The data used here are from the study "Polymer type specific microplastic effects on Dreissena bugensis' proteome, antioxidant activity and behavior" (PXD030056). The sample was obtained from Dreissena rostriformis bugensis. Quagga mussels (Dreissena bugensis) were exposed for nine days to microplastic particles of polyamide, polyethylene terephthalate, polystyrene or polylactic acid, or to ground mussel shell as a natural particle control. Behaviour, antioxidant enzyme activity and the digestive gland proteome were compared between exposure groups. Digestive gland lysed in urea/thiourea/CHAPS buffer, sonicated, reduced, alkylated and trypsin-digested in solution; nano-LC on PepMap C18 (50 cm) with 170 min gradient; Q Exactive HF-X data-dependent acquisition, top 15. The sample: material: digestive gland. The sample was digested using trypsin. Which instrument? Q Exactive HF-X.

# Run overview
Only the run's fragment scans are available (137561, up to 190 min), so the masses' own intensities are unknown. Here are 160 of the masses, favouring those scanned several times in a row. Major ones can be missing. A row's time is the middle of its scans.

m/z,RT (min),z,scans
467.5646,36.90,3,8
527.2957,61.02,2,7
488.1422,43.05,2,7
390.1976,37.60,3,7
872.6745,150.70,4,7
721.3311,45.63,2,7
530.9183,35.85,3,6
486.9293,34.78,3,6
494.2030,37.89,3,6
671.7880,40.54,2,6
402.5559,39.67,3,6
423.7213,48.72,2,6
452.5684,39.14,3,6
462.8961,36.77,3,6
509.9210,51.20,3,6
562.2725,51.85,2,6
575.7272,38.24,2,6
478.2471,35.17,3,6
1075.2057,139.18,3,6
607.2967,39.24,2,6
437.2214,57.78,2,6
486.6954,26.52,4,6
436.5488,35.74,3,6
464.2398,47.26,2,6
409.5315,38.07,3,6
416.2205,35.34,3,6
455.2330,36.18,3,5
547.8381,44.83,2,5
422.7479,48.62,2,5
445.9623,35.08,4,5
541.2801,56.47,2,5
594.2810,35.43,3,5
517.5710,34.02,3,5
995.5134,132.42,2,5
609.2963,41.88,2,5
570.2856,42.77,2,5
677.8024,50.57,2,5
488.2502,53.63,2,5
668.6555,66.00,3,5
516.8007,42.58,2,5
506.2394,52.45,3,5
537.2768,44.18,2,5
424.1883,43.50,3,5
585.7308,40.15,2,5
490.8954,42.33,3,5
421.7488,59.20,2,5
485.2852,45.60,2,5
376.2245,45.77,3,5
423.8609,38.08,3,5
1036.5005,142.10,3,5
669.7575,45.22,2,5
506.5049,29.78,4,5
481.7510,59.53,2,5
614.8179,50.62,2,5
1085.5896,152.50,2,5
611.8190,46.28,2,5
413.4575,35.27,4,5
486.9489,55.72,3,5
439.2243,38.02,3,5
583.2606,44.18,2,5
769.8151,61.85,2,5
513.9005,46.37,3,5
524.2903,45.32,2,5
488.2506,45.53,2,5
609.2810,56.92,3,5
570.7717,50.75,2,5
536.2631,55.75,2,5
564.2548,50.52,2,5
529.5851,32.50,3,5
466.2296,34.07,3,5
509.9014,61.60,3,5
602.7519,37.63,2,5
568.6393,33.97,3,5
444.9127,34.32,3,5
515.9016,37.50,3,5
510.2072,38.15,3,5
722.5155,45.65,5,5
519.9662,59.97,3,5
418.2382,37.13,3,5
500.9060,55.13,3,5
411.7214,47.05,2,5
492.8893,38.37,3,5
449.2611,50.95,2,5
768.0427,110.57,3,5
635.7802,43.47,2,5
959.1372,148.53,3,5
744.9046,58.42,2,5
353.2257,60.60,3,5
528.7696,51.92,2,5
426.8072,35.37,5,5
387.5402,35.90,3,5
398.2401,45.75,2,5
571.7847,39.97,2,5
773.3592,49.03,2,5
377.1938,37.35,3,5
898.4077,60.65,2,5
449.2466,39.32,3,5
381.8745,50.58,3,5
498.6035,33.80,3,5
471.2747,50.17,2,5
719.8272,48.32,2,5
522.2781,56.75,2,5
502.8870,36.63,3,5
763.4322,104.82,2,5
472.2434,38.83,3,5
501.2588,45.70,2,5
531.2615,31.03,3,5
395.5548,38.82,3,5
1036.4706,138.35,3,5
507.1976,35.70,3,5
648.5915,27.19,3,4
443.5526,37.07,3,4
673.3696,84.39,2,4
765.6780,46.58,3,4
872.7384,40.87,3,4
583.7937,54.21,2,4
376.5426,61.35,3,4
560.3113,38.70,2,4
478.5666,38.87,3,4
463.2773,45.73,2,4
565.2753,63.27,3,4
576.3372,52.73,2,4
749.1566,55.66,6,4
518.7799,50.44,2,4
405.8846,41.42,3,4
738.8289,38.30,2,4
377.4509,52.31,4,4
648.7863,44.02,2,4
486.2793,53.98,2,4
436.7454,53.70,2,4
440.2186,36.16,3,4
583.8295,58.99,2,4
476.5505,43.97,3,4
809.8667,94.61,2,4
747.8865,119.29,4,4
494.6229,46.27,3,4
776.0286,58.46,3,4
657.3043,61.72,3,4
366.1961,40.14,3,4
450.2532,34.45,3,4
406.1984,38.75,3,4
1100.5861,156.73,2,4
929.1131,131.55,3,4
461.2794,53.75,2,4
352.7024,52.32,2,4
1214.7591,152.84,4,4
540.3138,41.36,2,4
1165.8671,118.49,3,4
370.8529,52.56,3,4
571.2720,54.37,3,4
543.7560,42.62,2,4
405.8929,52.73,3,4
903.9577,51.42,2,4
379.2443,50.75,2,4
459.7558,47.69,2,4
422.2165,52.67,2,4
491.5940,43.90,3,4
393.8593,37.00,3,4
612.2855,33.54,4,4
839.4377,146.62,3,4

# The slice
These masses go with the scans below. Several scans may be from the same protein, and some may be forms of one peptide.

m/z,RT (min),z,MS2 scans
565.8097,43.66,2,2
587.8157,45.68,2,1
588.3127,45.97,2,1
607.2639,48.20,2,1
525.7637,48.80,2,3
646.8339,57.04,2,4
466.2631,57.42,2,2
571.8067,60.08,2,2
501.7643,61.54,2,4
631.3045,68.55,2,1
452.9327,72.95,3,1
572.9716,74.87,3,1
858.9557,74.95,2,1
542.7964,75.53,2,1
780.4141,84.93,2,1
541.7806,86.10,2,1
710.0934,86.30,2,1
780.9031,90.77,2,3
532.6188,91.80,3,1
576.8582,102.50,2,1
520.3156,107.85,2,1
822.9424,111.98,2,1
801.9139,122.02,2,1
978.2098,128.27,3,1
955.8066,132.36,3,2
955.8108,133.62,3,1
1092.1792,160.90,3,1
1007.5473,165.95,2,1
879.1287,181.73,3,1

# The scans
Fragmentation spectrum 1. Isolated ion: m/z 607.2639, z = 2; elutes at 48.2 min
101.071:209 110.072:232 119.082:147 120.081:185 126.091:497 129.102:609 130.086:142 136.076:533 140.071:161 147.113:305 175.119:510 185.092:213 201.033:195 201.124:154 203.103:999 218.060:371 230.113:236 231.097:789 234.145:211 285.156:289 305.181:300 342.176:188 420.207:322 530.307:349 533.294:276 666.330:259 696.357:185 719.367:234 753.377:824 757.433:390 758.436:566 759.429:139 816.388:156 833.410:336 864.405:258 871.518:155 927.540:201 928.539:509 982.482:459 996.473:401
Best match: GC[Carbamidomethyl]YNTNLTDR
Posterior probability: 90%
Assignments: Imm-Y (136.076), y1+ (175.119), b2+ (218.060), y6+ (719.367), y7-NH3+ (816.388), y7+ (833.410), y8+ (996.473)

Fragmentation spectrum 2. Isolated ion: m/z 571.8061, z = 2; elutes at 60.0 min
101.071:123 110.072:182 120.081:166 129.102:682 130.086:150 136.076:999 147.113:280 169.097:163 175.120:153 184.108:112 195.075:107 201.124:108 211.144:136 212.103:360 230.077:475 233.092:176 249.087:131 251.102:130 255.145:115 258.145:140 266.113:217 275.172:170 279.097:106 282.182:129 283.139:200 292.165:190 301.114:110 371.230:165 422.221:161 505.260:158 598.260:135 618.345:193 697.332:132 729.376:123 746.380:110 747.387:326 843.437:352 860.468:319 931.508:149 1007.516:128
Best match: NPAIELTEQK
Posterior probability: 99%
Assignments: Imm-Q (101.071), y1-H2O+ (129.102), y1-NH3+ (130.086), y1+ (147.113), int. PA (169.097), a2+ (184.108), b2-NH3+ (195.075), b2+ (212.103), a3+ (255.145), y2-NH3+ (258.145), b3-NH3+ (266.113), y2+ (275.172), int. PAI (282.182), b3+ (283.139), y4+ (505.260), y5+ (618.345), y6-H2O+ (729.376), y6+ (747.387), y7-NH3+ (843.437), y7+ (860.468), y8+ (931.508)

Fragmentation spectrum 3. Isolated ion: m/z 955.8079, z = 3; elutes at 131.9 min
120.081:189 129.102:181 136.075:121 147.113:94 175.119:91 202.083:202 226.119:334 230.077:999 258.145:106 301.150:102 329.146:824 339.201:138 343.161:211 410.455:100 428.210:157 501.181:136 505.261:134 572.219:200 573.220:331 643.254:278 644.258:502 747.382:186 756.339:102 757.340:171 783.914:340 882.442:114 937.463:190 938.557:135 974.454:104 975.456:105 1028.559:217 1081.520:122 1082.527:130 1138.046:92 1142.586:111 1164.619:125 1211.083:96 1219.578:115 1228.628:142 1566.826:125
Relative to scan 2, the neutral mass is about 1722.80 Da heavier. Shared peaks include scan 2's y1+, y4+ and y6+.
Best match: NDVVYLTIC[Carbamidomethyl]LEDC[Carbamidomethyl]KNPAIELTEQK
Posterior probability: 90%
Assignments: y1-H2O+ (129.102), Imm-Y (136.075), y1+ (147.113), a2+ (202.083), b2+ (230.077), y2-NH3+ (258.145), a3+ (301.150), b3+ (329.146), b4+ (428.210), y4+ (505.261), y6+ (747.382), y16++ (974.454), y9+ (1028.559), y18++ (1081.520), y19++ (1138.046), y10+ (1142.586), y20-NH3++ (1211.083), y20++ (1219.578)

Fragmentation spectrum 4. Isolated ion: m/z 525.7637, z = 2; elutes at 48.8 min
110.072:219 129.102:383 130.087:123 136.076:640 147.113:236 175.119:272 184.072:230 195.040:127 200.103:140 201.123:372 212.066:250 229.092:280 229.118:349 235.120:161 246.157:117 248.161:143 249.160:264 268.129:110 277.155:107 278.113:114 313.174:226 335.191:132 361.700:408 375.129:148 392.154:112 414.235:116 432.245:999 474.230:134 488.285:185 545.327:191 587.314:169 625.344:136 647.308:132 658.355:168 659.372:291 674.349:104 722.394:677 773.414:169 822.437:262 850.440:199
Best match: NNYNLPSTK
Posterior probability: 99%
Assignments: y1-H2O+ (129.102), y1-NH3+ (130.087), Imm-Y (136.076), y1+ (147.113), b2-NH3+ (212.066), b2+ (229.092), y2+ (248.161), int. NY (278.113), y3+ (335.191), b3-NH3+ (375.129), b3+ (392.154), y4-H2O+ (414.235), y4+ (432.245), y5+ (545.327), y6+ (659.372), y7+ (822.437)

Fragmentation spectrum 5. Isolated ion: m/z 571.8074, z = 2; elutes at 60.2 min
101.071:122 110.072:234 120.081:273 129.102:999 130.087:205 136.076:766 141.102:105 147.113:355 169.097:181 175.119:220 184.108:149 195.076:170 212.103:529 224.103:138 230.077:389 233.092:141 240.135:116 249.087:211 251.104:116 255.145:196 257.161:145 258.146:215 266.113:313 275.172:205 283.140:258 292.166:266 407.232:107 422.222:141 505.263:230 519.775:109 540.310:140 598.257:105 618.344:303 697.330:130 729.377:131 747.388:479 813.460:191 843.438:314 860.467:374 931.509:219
The same precursor as scan 2 and at about the same time. The peaks in common include scan 2's b3+, y1+, y2+, y4+, y5+, y6+, y7+ and y8+.
Best match: NPAIELTEQK
Posterior probability: 99%
Assignments: Imm-Q (101.071), y1-H2O+ (129.102), y1-NH3+ (130.087), int. PA-CO (141.102), y1+ (147.113), int. PA (169.097), a2+ (184.108), b2-NH3+ (195.076), b2+ (212.103), a3+ (255.145), y2-H2O+ (257.161), y2-NH3+ (258.146), b3-NH3+ (266.113), y2+ (275.172), b3+ (283.140), y7-NH3++ (422.222), y4+ (505.263), y5+ (618.344), y6-H2O+ (729.377), y6+ (747.388), y7-NH3+ (843.438), y7+ (860.467), y8+ (931.509)

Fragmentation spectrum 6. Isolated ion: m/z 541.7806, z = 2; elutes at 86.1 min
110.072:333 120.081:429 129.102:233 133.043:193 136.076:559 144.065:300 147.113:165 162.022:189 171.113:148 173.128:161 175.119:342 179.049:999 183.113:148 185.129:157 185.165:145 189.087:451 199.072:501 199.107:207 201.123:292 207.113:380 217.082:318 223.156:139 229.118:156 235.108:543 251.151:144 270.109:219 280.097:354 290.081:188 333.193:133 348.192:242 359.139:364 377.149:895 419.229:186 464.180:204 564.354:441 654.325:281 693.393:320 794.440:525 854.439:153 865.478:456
Best match: DTATEYLLR selected as M+1
Posterior probability: 90%
Assignments: Imm-Y (136.076), y1+ (175.119), a2+ (189.087), b2-H2O+ (199.072), b2+ (217.082), b3-H2O+ (270.109), y4+ (564.354), y5+ (693.393), y6+ (794.440), y7+ (865.478)

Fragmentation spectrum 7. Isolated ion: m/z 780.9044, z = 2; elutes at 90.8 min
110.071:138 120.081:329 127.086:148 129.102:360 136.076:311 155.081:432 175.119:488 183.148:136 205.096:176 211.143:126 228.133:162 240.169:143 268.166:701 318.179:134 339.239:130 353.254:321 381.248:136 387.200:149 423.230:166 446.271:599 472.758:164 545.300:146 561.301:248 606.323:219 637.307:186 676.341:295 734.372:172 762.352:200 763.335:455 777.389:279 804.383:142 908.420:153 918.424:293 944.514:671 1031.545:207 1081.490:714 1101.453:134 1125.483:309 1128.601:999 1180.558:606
Best match: GPLIVYNQDN[Deamidated]GLTR
Posterior probability: 99%
Assignments: a2+ (127.086), Imm-Y (136.076), b2+ (155.081), y1+ (175.119), int. PL-CO (183.148), int. PL (211.143), a3+ (240.169), b3+ (268.166), a4+ (353.254), b4+ (381.248), y4+ (446.271), y5+ (561.301), y7+ (804.383), y8+ (918.424), y9+ (1081.490), y10+ (1180.558)

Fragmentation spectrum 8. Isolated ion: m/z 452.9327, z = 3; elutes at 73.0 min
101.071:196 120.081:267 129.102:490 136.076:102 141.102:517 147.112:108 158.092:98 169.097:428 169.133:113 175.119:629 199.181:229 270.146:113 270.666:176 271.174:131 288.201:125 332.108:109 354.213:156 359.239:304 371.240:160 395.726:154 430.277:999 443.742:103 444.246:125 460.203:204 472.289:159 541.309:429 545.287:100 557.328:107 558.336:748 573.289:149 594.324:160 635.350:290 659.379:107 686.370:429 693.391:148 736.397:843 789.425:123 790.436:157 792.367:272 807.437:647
Best match: LLKSDEIQAALR
Posterior probability: 99%
Assignments: Imm-Q (101.071), y1-NH3+ (158.092), b3-H2O++ (169.133), y1+ (175.119), a2+ (199.181), y2-NH3+ (271.174), y2+ (288.201), int. SDE (332.108), y3+ (359.239), y4+ (430.277), int. LKSD (444.246), int. KSDE (460.203), y5-NH3+ (541.309), b5+ (557.328), y5+ (558.336), b6+ (686.370)

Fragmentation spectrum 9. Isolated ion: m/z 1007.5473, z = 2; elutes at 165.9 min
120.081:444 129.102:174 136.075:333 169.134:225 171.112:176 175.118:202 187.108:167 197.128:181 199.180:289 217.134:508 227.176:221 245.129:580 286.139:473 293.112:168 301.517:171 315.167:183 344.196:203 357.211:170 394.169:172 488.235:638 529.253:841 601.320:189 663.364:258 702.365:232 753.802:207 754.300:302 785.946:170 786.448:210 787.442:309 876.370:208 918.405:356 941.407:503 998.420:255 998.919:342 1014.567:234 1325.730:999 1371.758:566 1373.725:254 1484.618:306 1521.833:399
Best match: GIDVSGLPFVINVTLPDEK selected as M+1
Posterior probability: 90%
Assignments: Imm-F (120.081), y1-H2O+ (129.102), b2+ (171.112), b3+ (286.139), int. NVT (315.167), int. PFV (344.196), int. VSGL (357.211), y4+ (488.235), b6+ (529.253), y5+ (601.320), y6+ (702.365), y12+ (1371.758)

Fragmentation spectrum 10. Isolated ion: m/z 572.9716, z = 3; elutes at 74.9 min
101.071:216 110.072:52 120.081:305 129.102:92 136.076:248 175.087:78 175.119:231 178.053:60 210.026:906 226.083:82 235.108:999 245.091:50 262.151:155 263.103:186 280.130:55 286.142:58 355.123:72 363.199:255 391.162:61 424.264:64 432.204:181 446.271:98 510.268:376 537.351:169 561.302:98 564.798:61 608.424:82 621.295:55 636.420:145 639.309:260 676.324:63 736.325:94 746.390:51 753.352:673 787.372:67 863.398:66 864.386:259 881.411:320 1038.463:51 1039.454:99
Relative to scan 7, this peptide measures about 156.10 Da heavier. The peaks in common include that scan's y1+, y4+ and y5+. Moved by the same mass: that scan's b3+ to 424.264 (b4+ here), b4+ to 537.351 (b5+ here).
Best match: RGPLIVYNQDN[Deamidated]GLTR
Posterior probability: 95%
Assignments: Imm-Q (101.071), Imm-Y (136.076), y1+ (175.119), b4+ (424.264), y4+ (446.271), b5+ (537.351), y5+ (561.302), a6+ (608.424), b6+ (636.420), y6+ (676.324)

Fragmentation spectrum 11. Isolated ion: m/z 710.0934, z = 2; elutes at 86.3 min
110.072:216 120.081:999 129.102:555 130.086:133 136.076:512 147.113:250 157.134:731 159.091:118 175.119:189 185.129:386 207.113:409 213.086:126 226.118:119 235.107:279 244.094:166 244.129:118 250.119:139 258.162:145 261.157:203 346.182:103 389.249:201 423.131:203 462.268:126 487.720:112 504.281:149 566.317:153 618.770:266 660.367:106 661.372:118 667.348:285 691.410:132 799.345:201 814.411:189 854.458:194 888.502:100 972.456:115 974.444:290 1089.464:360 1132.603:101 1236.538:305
Best match: no confident match

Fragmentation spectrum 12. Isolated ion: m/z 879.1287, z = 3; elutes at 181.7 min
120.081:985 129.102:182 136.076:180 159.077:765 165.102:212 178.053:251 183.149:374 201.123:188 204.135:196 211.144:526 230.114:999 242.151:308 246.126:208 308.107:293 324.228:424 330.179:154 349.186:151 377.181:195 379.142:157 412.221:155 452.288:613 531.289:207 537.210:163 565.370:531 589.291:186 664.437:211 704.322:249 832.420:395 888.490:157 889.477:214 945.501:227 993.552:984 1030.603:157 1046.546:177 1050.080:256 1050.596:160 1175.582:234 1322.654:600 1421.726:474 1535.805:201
Best match: TGAFC[Carbamidomethyl]LPILQIVFETLKDQQEGK
Posterior probability: 99%
Assignments: Imm-F (120.081), y1-H2O+ (129.102), b2+ (159.077), int. LP-CO (183.149), y2+ (204.135), int. LP (211.144), b3+ (230.114), int. LQ (242.151), int. FC[Carbamidomethyl] (308.107), int. LPI (324.228), a4+ (349.186), b4+ (377.181), int. AFC[Carbamidomethyl] (379.142), int. PILQ (452.288), b5+ (537.210), int. PILQI (565.370), y5+ (589.291), int. PILQIV (664.437), y6+ (704.322), y7+ (832.420), y15++ (888.490), y8+ (945.501), y17++ (993.552), y9+ (1046.546), y18++ (1050.080), y10+ (1175.582), y11+ (1322.654), y12+ (1421.726)

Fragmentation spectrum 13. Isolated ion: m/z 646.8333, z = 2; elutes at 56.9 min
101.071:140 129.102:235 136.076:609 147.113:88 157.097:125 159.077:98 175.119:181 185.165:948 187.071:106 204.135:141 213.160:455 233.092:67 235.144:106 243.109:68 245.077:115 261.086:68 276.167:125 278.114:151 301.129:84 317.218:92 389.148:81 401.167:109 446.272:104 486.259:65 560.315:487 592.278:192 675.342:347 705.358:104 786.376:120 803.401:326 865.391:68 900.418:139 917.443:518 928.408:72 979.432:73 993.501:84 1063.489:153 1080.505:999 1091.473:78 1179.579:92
Best match: IVYNQDNGLTR
Posterior probability: 99%
Assignments: Imm-Q (101.071), Imm-Y (136.076), y1+ (175.119), a2+ (185.165), b2+ (213.160), int. NQ (243.109), y2+ (276.167), int. YN (278.114), y4+ (446.272), y5+ (560.315), y6+ (675.342), y7-NH3+ (786.376), y7+ (803.401), y8-NH3+ (900.418), y8+ (917.443), y9-NH3+ (1063.489), y9+ (1080.505), y10+ (1179.579)

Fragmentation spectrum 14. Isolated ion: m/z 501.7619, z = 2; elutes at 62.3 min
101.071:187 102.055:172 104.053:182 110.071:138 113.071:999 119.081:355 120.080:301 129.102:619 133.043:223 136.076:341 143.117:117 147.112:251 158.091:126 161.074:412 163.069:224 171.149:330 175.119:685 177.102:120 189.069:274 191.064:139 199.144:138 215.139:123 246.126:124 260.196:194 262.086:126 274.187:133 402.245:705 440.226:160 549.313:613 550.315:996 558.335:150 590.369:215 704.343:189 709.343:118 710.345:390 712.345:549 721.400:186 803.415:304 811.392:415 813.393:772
Best match: SDEIQAALR
Posterior probability: 90%
Assignments: Imm-Q (101.071), Imm-E (102.055), y1-NH3+ (158.091), y1+ (175.119), y5+ (558.335), b8-NH3+ (811.392)

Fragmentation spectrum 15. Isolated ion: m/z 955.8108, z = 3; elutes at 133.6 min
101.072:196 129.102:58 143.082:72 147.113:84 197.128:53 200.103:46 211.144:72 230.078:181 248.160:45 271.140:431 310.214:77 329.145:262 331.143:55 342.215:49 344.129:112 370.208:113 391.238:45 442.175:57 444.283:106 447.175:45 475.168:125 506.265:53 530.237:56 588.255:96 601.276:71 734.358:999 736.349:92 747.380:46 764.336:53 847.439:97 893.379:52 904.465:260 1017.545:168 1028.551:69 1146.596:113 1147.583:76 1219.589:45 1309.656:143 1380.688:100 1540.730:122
The same precursor as scan 3, but 2 min later. Recurring here: that scan's b2+, b3+, y1+, y6+, y9+ and y20++.
Best match: NDVVYLTIC[Carbamidomethyl]LEDC[Carbamidomethyl]KNPAIELTEQK
Posterior probability: 90%
Assignments: Imm-Q (101.072), y1-H2O+ (129.102), y1+ (147.113), b2+ (230.078), b3+ (329.145), y9-NH3++ (506.265), y6+ (747.380), y9+ (1028.551), y20++ (1219.589), y22-H2O++ (1309.656)

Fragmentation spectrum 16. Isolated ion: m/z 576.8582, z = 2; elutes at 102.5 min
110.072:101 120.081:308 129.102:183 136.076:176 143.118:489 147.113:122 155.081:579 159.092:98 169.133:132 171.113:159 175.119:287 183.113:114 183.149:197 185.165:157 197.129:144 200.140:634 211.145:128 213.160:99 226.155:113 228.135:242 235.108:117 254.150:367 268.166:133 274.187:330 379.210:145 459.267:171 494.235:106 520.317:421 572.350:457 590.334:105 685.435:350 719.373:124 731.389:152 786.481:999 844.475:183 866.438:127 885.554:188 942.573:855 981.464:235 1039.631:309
Best match: IPGVTLLNVAR
Posterior probability: 99%
Assignments: int. VA-CO (143.118), int. PG (155.081), int. VA (171.113), y1+ (175.119), a2+ (183.149), int. LN-CO (200.140), b2+ (211.145), int. LN (228.135), int. PGV (254.150), b3+ (268.166), y4+ (459.267), y10++ (520.317), y5+ (572.350), y6+ (685.435), y7+ (786.481), y8+ (885.554), y9+ (942.573), y10+ (1039.631)

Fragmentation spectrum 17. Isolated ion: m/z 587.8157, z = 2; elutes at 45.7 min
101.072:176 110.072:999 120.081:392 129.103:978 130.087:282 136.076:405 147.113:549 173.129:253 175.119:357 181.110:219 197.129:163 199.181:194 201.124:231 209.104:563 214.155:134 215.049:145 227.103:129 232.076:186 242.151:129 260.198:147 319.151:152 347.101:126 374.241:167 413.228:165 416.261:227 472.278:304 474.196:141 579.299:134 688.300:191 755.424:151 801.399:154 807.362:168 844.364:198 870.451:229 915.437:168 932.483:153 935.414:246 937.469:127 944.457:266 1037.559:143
Best match: HAQTSYINLK
Posterior probability: 99%
Assignments: Imm-Q (101.072), Imm-H (110.072), y1-H2O+ (129.103), y1-NH3+ (130.087), Imm-Y (136.076), y1+ (147.113), a2+ (181.110), b2+ (209.104), y2+ (260.198), b3-H2O+ (319.151), y3+ (374.241), prec-NH3++ (579.299), b6+ (688.300), b7+ (801.399), b8+ (915.437), y9+ (1037.559)

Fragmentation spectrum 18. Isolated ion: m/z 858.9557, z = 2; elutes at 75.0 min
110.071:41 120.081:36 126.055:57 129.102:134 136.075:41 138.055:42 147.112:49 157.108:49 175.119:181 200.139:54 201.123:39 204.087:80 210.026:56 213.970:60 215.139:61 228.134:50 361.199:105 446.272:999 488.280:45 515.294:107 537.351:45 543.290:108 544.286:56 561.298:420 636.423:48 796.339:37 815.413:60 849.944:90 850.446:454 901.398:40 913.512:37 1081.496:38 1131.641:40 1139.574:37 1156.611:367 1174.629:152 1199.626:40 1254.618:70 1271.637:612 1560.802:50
Same neutral mass as scan 10, in a different charge state and at about the same time. Shared peaks include scan 10's b5+, b6+, y1+, y4+ and y5+.
Best match: RGPLIVYNQDN[Deamidated]GLTR
Posterior probability: 99%
Assignments: Imm-Y (136.075), y1-H2O+ (157.108), y1+ (175.119), int. LT (215.139), y4+ (446.272), b5+ (537.351), y5-H2O+ (543.290), y5+ (561.298), b6+ (636.423), prec-H2O++ (849.944), prec-NH3++ (850.446), y8-NH3+ (901.398), y9+ (1081.496), b10-NH3+ (1139.574), b10+ (1156.611), b11-NH3+ (1254.618), b11+ (1271.637), y14+ (1560.802)

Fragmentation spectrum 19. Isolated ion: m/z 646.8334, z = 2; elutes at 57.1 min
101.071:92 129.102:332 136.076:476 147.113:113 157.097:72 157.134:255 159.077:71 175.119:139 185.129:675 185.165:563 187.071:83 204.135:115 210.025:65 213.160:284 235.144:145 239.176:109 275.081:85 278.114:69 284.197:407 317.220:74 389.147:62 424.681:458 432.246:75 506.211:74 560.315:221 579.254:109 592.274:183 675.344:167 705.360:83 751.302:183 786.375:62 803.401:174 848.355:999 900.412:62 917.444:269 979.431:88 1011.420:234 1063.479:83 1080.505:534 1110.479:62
The same precursor as scan 13 and at about the same time. Shared peaks include scan 13's b2+, y1+, y5+, y6+, y7+, y8+ and y9+.
Best match: IVYNQDNGLTR
Posterior probability: 99%
Assignments: Imm-Q (101.071), Imm-Y (136.076), y1+ (175.119), a2+ (185.165), b2+ (213.160), y5+ (560.315), y6+ (675.344), y7-NH3+ (786.375), y7+ (803.401), y8-NH3+ (900.412), y8+ (917.444), y9-NH3+ (1063.479), y9+ (1080.505)

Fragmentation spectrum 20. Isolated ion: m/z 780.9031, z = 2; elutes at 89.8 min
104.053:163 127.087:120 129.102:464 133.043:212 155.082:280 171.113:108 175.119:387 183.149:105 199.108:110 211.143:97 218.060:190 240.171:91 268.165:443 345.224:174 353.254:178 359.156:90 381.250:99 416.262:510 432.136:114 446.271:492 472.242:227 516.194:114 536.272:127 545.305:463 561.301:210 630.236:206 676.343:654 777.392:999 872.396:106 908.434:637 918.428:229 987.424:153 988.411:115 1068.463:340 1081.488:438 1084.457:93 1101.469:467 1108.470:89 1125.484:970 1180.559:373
The same precursor as scan 7. Recurring here: scan 7's b3+, b4+, y1+, y4+, y5+, y8+, y9+ and y10+.
Best match: GPLIVYNQDN[Deamidated]GLTR
Posterior probability: 99%
Assignments: a2+ (127.087), b2+ (155.082), y1+ (175.119), a3+ (240.171), b3+ (268.165), a4+ (353.254), b4+ (381.250), y4+ (446.271), y5+ (561.301), y8+ (918.428), y9+ (1081.488), y10+ (1180.559)

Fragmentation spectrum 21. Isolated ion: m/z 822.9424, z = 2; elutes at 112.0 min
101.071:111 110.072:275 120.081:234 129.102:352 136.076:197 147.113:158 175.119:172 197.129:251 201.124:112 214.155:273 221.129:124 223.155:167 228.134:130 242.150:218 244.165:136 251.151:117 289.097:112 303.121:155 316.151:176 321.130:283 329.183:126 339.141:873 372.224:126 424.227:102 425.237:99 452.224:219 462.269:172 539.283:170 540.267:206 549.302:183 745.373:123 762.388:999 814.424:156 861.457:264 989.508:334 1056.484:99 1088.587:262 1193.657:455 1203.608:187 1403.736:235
Best match: QLSLDVQVPFQSQR
Posterior probability: 99%
Assignments: a1+ (101.071), Imm-F (120.081), y1+ (175.119), int. VP (197.129), int. LS (201.124), a2+ (214.155), int. VQ (228.134), b2+ (242.150), int. SLD (316.151), b3+ (329.183), b4-NH3+ (425.237), b5-H2O+ (539.283), b5-NH3+ (540.267), y6-NH3+ (745.373), y6+ (762.388), prec-NH3++ (814.424), y7+ (861.457), y8+ (989.508), y9+ (1088.587), y10+ (1203.608), y12+ (1403.736)

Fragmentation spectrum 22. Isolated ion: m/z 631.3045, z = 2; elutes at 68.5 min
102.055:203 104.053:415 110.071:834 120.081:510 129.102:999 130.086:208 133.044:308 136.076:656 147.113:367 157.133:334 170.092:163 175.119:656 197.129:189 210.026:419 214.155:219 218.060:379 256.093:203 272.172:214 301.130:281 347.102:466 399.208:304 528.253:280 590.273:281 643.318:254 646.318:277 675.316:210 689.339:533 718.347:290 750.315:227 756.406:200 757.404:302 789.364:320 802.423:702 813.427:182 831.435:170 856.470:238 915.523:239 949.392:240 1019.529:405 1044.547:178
Best match: GC[Carbamidomethyl]EIIVC[Carbamidomethyl]TPGR
Posterior probability: 99%
Assignments: Imm-E (102.055), Imm-C(cam) (133.044), y1+ (175.119), b2+ (218.060), b3+ (347.102), y5+ (590.273), y6+ (689.339), y7+ (802.423), y9+ (1044.547)

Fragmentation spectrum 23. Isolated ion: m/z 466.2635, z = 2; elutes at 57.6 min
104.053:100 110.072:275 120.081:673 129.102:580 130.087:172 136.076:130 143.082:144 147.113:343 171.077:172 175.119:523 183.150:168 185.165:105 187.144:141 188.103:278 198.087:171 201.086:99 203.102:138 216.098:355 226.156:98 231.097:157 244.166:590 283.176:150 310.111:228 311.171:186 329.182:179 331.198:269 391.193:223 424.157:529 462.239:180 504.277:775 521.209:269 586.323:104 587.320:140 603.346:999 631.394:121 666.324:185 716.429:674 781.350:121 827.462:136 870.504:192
Best match: NTLVLTDR
Posterior probability: 95%
Assignments: y1+ (175.119), a2+ (188.103), b2-H2O+ (198.087), b2+ (216.098), b3-H2O+ (311.171), b3+ (329.182), y3+ (391.193), y4+ (504.277), y5-NH3+ (586.323), y5+ (603.346), y6+ (716.429)

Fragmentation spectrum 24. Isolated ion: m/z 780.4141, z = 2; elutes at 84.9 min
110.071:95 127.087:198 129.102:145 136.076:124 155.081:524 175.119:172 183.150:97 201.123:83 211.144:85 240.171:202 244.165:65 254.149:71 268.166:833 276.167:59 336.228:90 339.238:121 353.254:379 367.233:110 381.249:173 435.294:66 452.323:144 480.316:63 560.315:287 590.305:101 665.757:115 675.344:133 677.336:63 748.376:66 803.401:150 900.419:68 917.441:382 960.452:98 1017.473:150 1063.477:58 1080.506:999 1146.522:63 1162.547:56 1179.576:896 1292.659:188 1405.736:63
Compared with scan 20, this peptide measures about 0.98 Da lighter. Shared peaks include that scan's b2+, b3+, b4+ and y1+. Shifted by that mass: that scan's y5+ to 560.315, y8+ to 917.441, y9+ to 1080.506, y10+ to 1179.576.
Best match: GPLIVYNQDNGLTR
Posterior probability: 99%
Assignments: a2+ (127.087), Imm-Y (136.076), b2+ (155.081), y1+ (175.119), int. PL-CO (183.150), int. PL (211.144), a3+ (240.171), b3+ (268.166), y2+ (276.167), a4+ (353.254), b4+ (381.249), a5+ (452.323), b5+ (480.316), y5+ (560.315), y6+ (675.344), y7+ (803.401), y8-NH3+ (900.419), y8+ (917.441), y9-NH3+ (1063.477), y9+ (1080.506), y10-NH3+ (1162.547), y10+ (1179.576), y11+ (1292.659), y12+ (1405.736)

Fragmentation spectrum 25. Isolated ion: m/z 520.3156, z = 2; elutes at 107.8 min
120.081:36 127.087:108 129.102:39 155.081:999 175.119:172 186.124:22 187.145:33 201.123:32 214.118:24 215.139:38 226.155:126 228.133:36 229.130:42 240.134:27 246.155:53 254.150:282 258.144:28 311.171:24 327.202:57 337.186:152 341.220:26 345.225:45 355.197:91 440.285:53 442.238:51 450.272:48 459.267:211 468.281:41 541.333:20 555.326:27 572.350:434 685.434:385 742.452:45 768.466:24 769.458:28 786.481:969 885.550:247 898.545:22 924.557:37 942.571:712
Relative to scan 16, this peptide measures about 113.09 Da lighter. The peaks in common include scan 16's y1+, y4+, y5+, y6+, y7+, y8+ and y9+. Moved by the same mass: scan 16's b3+ to 155.081 (b2+ here).
Best match: PGVTLLNVAR
Posterior probability: 99%
Assignments: a2+ (127.087), b2+ (155.081), y1+ (175.119), int. NV-CO (186.124), int. TL-CO (187.145), int. VT (201.123), int. NV (214.118), int. TL (215.139), a3+ (226.155), int. LN (228.133), y2-NH3+ (229.130), int. GVT-H2O (240.134), y2+ (246.155), b3+ (254.150), int. GVT (258.144), a4+ (327.202), b4-H2O+ (337.186), int. LLN (341.220), y3+ (345.225), b4+ (355.197), a5+ (440.285), y4-NH3+ (442.238), b5-H2O+ (450.272), y4+ (459.267), b5+ (468.281), y5-NH3+ (555.326), y5+ (572.350), y6+ (685.434), y7-H2O+ (768.466), y7-NH3+ (769.458), y7+ (786.481), y8+ (885.550), y9-H2O+ (924.557), y9+ (942.571)

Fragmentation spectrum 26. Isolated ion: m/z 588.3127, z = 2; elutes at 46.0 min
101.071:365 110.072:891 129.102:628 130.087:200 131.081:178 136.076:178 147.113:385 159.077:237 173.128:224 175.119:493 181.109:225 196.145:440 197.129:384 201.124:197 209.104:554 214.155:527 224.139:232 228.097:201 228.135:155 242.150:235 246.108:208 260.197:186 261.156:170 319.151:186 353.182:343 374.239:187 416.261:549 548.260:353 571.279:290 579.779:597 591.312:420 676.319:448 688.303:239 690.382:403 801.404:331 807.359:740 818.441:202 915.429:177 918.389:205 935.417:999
Best match: HAQTSYINLK selected as M+1
Posterior probability: 99%
Assignments: Imm-Q (101.071), Imm-H (110.072), y1-H2O+ (129.102), y1-NH3+ (130.087), Imm-Y (136.076), y1+ (147.113), a2+ (181.109), b2+ (209.104), y2+ (260.197), b3-H2O+ (319.151), y3+ (374.239), b6+ (688.303), b7+ (801.404), b8+ (915.429)

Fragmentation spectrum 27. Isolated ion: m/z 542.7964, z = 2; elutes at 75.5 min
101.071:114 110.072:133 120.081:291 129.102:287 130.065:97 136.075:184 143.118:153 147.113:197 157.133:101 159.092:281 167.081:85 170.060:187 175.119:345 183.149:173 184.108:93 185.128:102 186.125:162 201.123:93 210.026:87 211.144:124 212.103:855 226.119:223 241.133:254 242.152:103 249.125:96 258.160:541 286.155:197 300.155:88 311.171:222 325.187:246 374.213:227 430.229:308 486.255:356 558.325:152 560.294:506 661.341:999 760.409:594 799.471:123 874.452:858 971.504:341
Best match: IPNVTWAQR
Posterior probability: 99%
Assignments: Imm-Q (101.071), Imm-W (159.092), y1+ (175.119), a2+ (183.149), int. PN-CO (184.108), int. VT (201.123), b2+ (211.144), int. PN (212.103), int. PNV (311.171), b3+ (325.187), y3+ (374.213), y8++ (486.255), y4+ (560.294), y5+ (661.341), y6+ (760.409), y7+ (874.452), y8+ (971.504)

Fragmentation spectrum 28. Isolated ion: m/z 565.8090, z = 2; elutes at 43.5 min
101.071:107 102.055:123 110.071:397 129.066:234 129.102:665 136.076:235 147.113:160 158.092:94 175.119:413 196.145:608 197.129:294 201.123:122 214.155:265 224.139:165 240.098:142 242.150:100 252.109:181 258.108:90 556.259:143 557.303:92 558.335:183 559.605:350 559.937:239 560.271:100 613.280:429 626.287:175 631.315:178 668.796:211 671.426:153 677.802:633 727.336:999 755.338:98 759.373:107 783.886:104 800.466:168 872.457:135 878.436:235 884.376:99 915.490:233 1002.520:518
Best match: KSDEIQAALR
Posterior probability: 99%
Assignments: Imm-Q (101.071), Imm-E (102.055), y1-NH3+ (158.092), y1+ (175.119), b5-NH3+ (556.259), prec-NH3++ (557.303), y5+ (558.335), y6+ (671.426), y7+ (800.466), y8+ (915.490), y9+ (1002.520)

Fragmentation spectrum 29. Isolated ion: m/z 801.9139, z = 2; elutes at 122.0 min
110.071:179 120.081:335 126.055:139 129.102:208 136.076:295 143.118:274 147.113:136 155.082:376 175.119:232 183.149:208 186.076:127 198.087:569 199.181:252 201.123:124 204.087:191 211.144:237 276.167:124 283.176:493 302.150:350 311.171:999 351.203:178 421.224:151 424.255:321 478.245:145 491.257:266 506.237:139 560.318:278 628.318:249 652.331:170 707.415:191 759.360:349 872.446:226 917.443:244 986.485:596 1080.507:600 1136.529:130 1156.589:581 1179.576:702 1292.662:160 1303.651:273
Compared with scan 24, the neutral mass is about 43.00 Da heavier. Recurring here: scan 24's y1+, y2+, y5+, y8+, y9+, y10+ and y11+. Moved by the same mass: scan 24's b2+ to 198.087, b3+ to 311.171, b4+ to 424.255.
Best match: [Carbamyl]-GPLIVYNQDNGLTR
Posterior probability: 75%
Other contenders: something else, 25%
Assignments: Imm-Y (136.076), y1+ (175.119), int. PL-CO (183.149), b2+ (198.087), int. PL (211.144), y2+ (276.167), a3+ (283.176), b3+ (311.171), b4+ (424.255), y5+ (560.318), y8+ (917.443), y9+ (1080.507), y10+ (1179.576), y11+ (1292.662)

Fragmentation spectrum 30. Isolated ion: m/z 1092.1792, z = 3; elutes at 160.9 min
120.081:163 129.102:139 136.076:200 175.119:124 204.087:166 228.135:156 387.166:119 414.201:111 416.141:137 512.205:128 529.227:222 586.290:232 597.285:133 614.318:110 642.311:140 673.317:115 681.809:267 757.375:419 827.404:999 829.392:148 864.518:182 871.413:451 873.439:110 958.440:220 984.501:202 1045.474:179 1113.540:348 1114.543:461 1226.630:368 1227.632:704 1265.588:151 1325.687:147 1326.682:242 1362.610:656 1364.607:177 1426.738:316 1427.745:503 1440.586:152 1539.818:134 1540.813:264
Best match: unassigned

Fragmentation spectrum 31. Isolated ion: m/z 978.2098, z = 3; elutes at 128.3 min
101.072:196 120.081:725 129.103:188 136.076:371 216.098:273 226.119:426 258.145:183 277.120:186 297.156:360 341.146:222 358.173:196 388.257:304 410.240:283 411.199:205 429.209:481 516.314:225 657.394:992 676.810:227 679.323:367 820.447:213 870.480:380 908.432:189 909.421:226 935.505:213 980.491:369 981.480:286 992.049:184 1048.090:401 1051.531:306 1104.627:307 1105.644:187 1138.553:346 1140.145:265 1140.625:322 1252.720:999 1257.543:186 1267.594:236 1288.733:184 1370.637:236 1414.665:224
Best match: AATNAPQAIIIEPSRELAEQTLVQIQK
Posterior probability: 90%
Assignments: Imm-Q (101.072), y1-H2O+ (129.103), int. TN (216.098), b3-H2O+ (226.119), y2-NH3+ (258.145), int. APQ (297.156), b4-NH3+ (341.146), b4+ (358.173), y3+ (388.257), int. PQAI (410.240), b5-H2O+ (411.199), b5+ (429.209), y4+ (516.314), b9-H2O+ (820.447), y15++ (870.480), y18++ (1048.090), y19++ (1104.627), y20++ (1140.145), y10-NH3+ (1140.625), y22++ (1252.720)

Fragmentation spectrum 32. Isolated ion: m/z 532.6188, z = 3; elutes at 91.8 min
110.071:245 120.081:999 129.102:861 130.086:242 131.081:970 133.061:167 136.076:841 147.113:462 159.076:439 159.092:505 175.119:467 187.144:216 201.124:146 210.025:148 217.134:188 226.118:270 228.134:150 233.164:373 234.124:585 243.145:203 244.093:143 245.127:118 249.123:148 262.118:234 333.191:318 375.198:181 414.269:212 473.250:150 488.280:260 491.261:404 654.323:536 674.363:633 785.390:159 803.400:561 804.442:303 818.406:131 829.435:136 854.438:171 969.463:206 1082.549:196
Best match: SAINKLDSIYGTWK
Posterior probability: 99%
Assignments: y1-H2O+ (129.102), y1-NH3+ (130.086), a2+ (131.081), Imm-Y (136.076), y1+ (147.113), b2+ (159.076), Imm-W (159.092), int. SI (201.124), int. IN (228.134), int. NK (243.145), y2+ (333.191), y6-H2O++ (375.198), y4-H2O+ (473.250), y4+ (491.261), y5+ (654.323), b8+ (829.435), y7+ (854.438), y8+ (969.463), y9+ (1082.549)

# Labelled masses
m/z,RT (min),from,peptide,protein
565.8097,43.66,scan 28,KSDEIQAALR,Large ribosomal subunit protein uL4 C-terminal domain-containing protein (A0A9D4QJX5)
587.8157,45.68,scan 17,HAQTSYINLK,ATP-dependent RNA helicase (A0A9D4E3P8)
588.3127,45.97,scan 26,HAQTSYINLK selected as M+1,ATP-dependent RNA helicase (A0A9D4E3P8)
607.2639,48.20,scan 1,GC[Carbamidomethyl]YNTNLTDR,ATP-dependent RNA helicase (A0A9D4E3P8)
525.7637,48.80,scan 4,NNYNLPSTK,Large ribosomal subunit protein uL4 C-terminal domain-containing protein (A0A9D4QJX5)
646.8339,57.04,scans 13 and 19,IVYNQDNGLTR,Large ribosomal subunit protein uL4 C-terminal domain-containing protein (A0A9D4QJX5)
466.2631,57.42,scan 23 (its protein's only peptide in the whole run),NTLVLTDR,Uncharacterized protein (A0A9D4M708) (rests on one peptide)
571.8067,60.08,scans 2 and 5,NPAIELTEQK,CS domain-containing protein (A0A9D4HGT2)
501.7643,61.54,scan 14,SDEIQAALR,Large ribosomal subunit protein uL4 C-terminal domain-containing protein (A0A9D4QJX5)
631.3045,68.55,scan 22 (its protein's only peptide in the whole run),GC[Carbamidomethyl]EIIVC[Carbamidomethyl]TPGR,Helicase ATP-binding domain-containing protein (A0A9D4MD00) (rests on one peptide)
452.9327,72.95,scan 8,LLKSDEIQAALR,Large ribosomal subunit protein uL4 C-terminal domain-containing protein (A0A9D4QJX5)
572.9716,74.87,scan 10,RGPLIVYNQDN[Deamidated]GLTR,Large ribosomal subunit protein uL4 C-terminal domain-containing protein (A0A9D4QJX5)
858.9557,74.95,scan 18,RGPLIVYNQDN[Deamidated]GLTR,Large ribosomal subunit protein uL4 C-terminal domain-containing protein (A0A9D4QJX5)
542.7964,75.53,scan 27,IPNVTWAQR,CS domain-containing protein (A0A9D4HGT2)
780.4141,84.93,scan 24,GPLIVYNQDNGLTR,Large ribosomal subunit protein uL4 C-terminal domain-containing protein (A0A9D4QJX5)
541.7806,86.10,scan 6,DTATEYLLR selected as M+1,-
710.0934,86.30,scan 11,unlabelled,-
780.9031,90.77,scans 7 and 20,GPLIVYNQDN[Deamidated]GLTR,Large ribosomal subunit protein uL4 C-terminal domain-containing protein (A0A9D4QJX5)
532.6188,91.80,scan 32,SAINKLDSIYGTWK,Large ribosomal subunit protein uL4 C-terminal domain-containing protein (A0A9D4QJX5)
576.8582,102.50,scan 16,IPGVTLLNVAR,Large ribosomal subunit protein uL4 C-terminal domain-containing protein (A0A9D4QJX5)
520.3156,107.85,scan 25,PGVTLLNVAR,Large ribosomal subunit protein uL4 C-terminal domain-containing protein (A0A9D4QJX5)
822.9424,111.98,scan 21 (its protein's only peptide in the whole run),QLSLDVQVPFQSQR,L antigen family member 3 (A0A9D4CBI5) (rests on one peptide)
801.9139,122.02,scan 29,[Carbamyl]-GPLIVYNQDNGLTR (uncertain),"Large ribosomal subunit protein uL4 C-terminal domain-containing protein (A0A9D4QJX5), if the peptide is right"
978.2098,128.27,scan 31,AATNAPQAIIIEPSRELAEQTLVQIQK,ATP-dependent RNA helicase (A0A9D4E3P8)
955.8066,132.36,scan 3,NDVVYLTIC[Carbamidomethyl]LEDC[Carbamidomethyl]KNPAIELTEQK,CS domain-containing protein (A0A9D4HGT2)
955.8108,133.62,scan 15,NDVVYLTIC[Carbamidomethyl]LEDC[Carbamidomethyl]KNPAIELTEQK,CS domain-containing protein (A0A9D4HGT2)
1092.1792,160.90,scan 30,unlabelled,-
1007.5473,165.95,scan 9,GIDVSGLPFVINVTLPDEK selected as M+1,ATP-dependent RNA helicase (A0A9D4E3P8)
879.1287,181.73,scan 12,TGAFC[Carbamidomethyl]LPILQIVFETLKDQQEGK,ATP-dependent RNA helicase (A0A9D4E3P8)

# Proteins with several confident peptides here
- Scans 1, 9, 12, 17, 26 and 31: 5 peptides of ATP-dependent RNA helicase (DPMN_173878, A0A9D4E3P8, Dreissena polymorpha). These scans cover residues 9-31, 237-263, 526-544, 586-595 and 670-679 of its 687 residues.
- Scans 2, 3, 5, 15 and 27: 3 peptides of CS domain-containing protein (DPMN_059632, A0A9D4HGT2, Dreissena polymorpha). These scans cover residues 10-42 of its 122 residues.
- Scans 4, 7, 8, 10, 13, 14, 16, 18, 19, 20, 24, 25, 28 and 32: 10 peptides of Large ribosomal subunit protein uL4 C-terminal domain-containing protein (DPMN_106586, A0A9D4QJX5, Dreissena polymorpha). These scans cover residues 203-217, 222-232, 253-266, 273-281 and 290-301 of its 382 residues. Scan 29 may belong here too.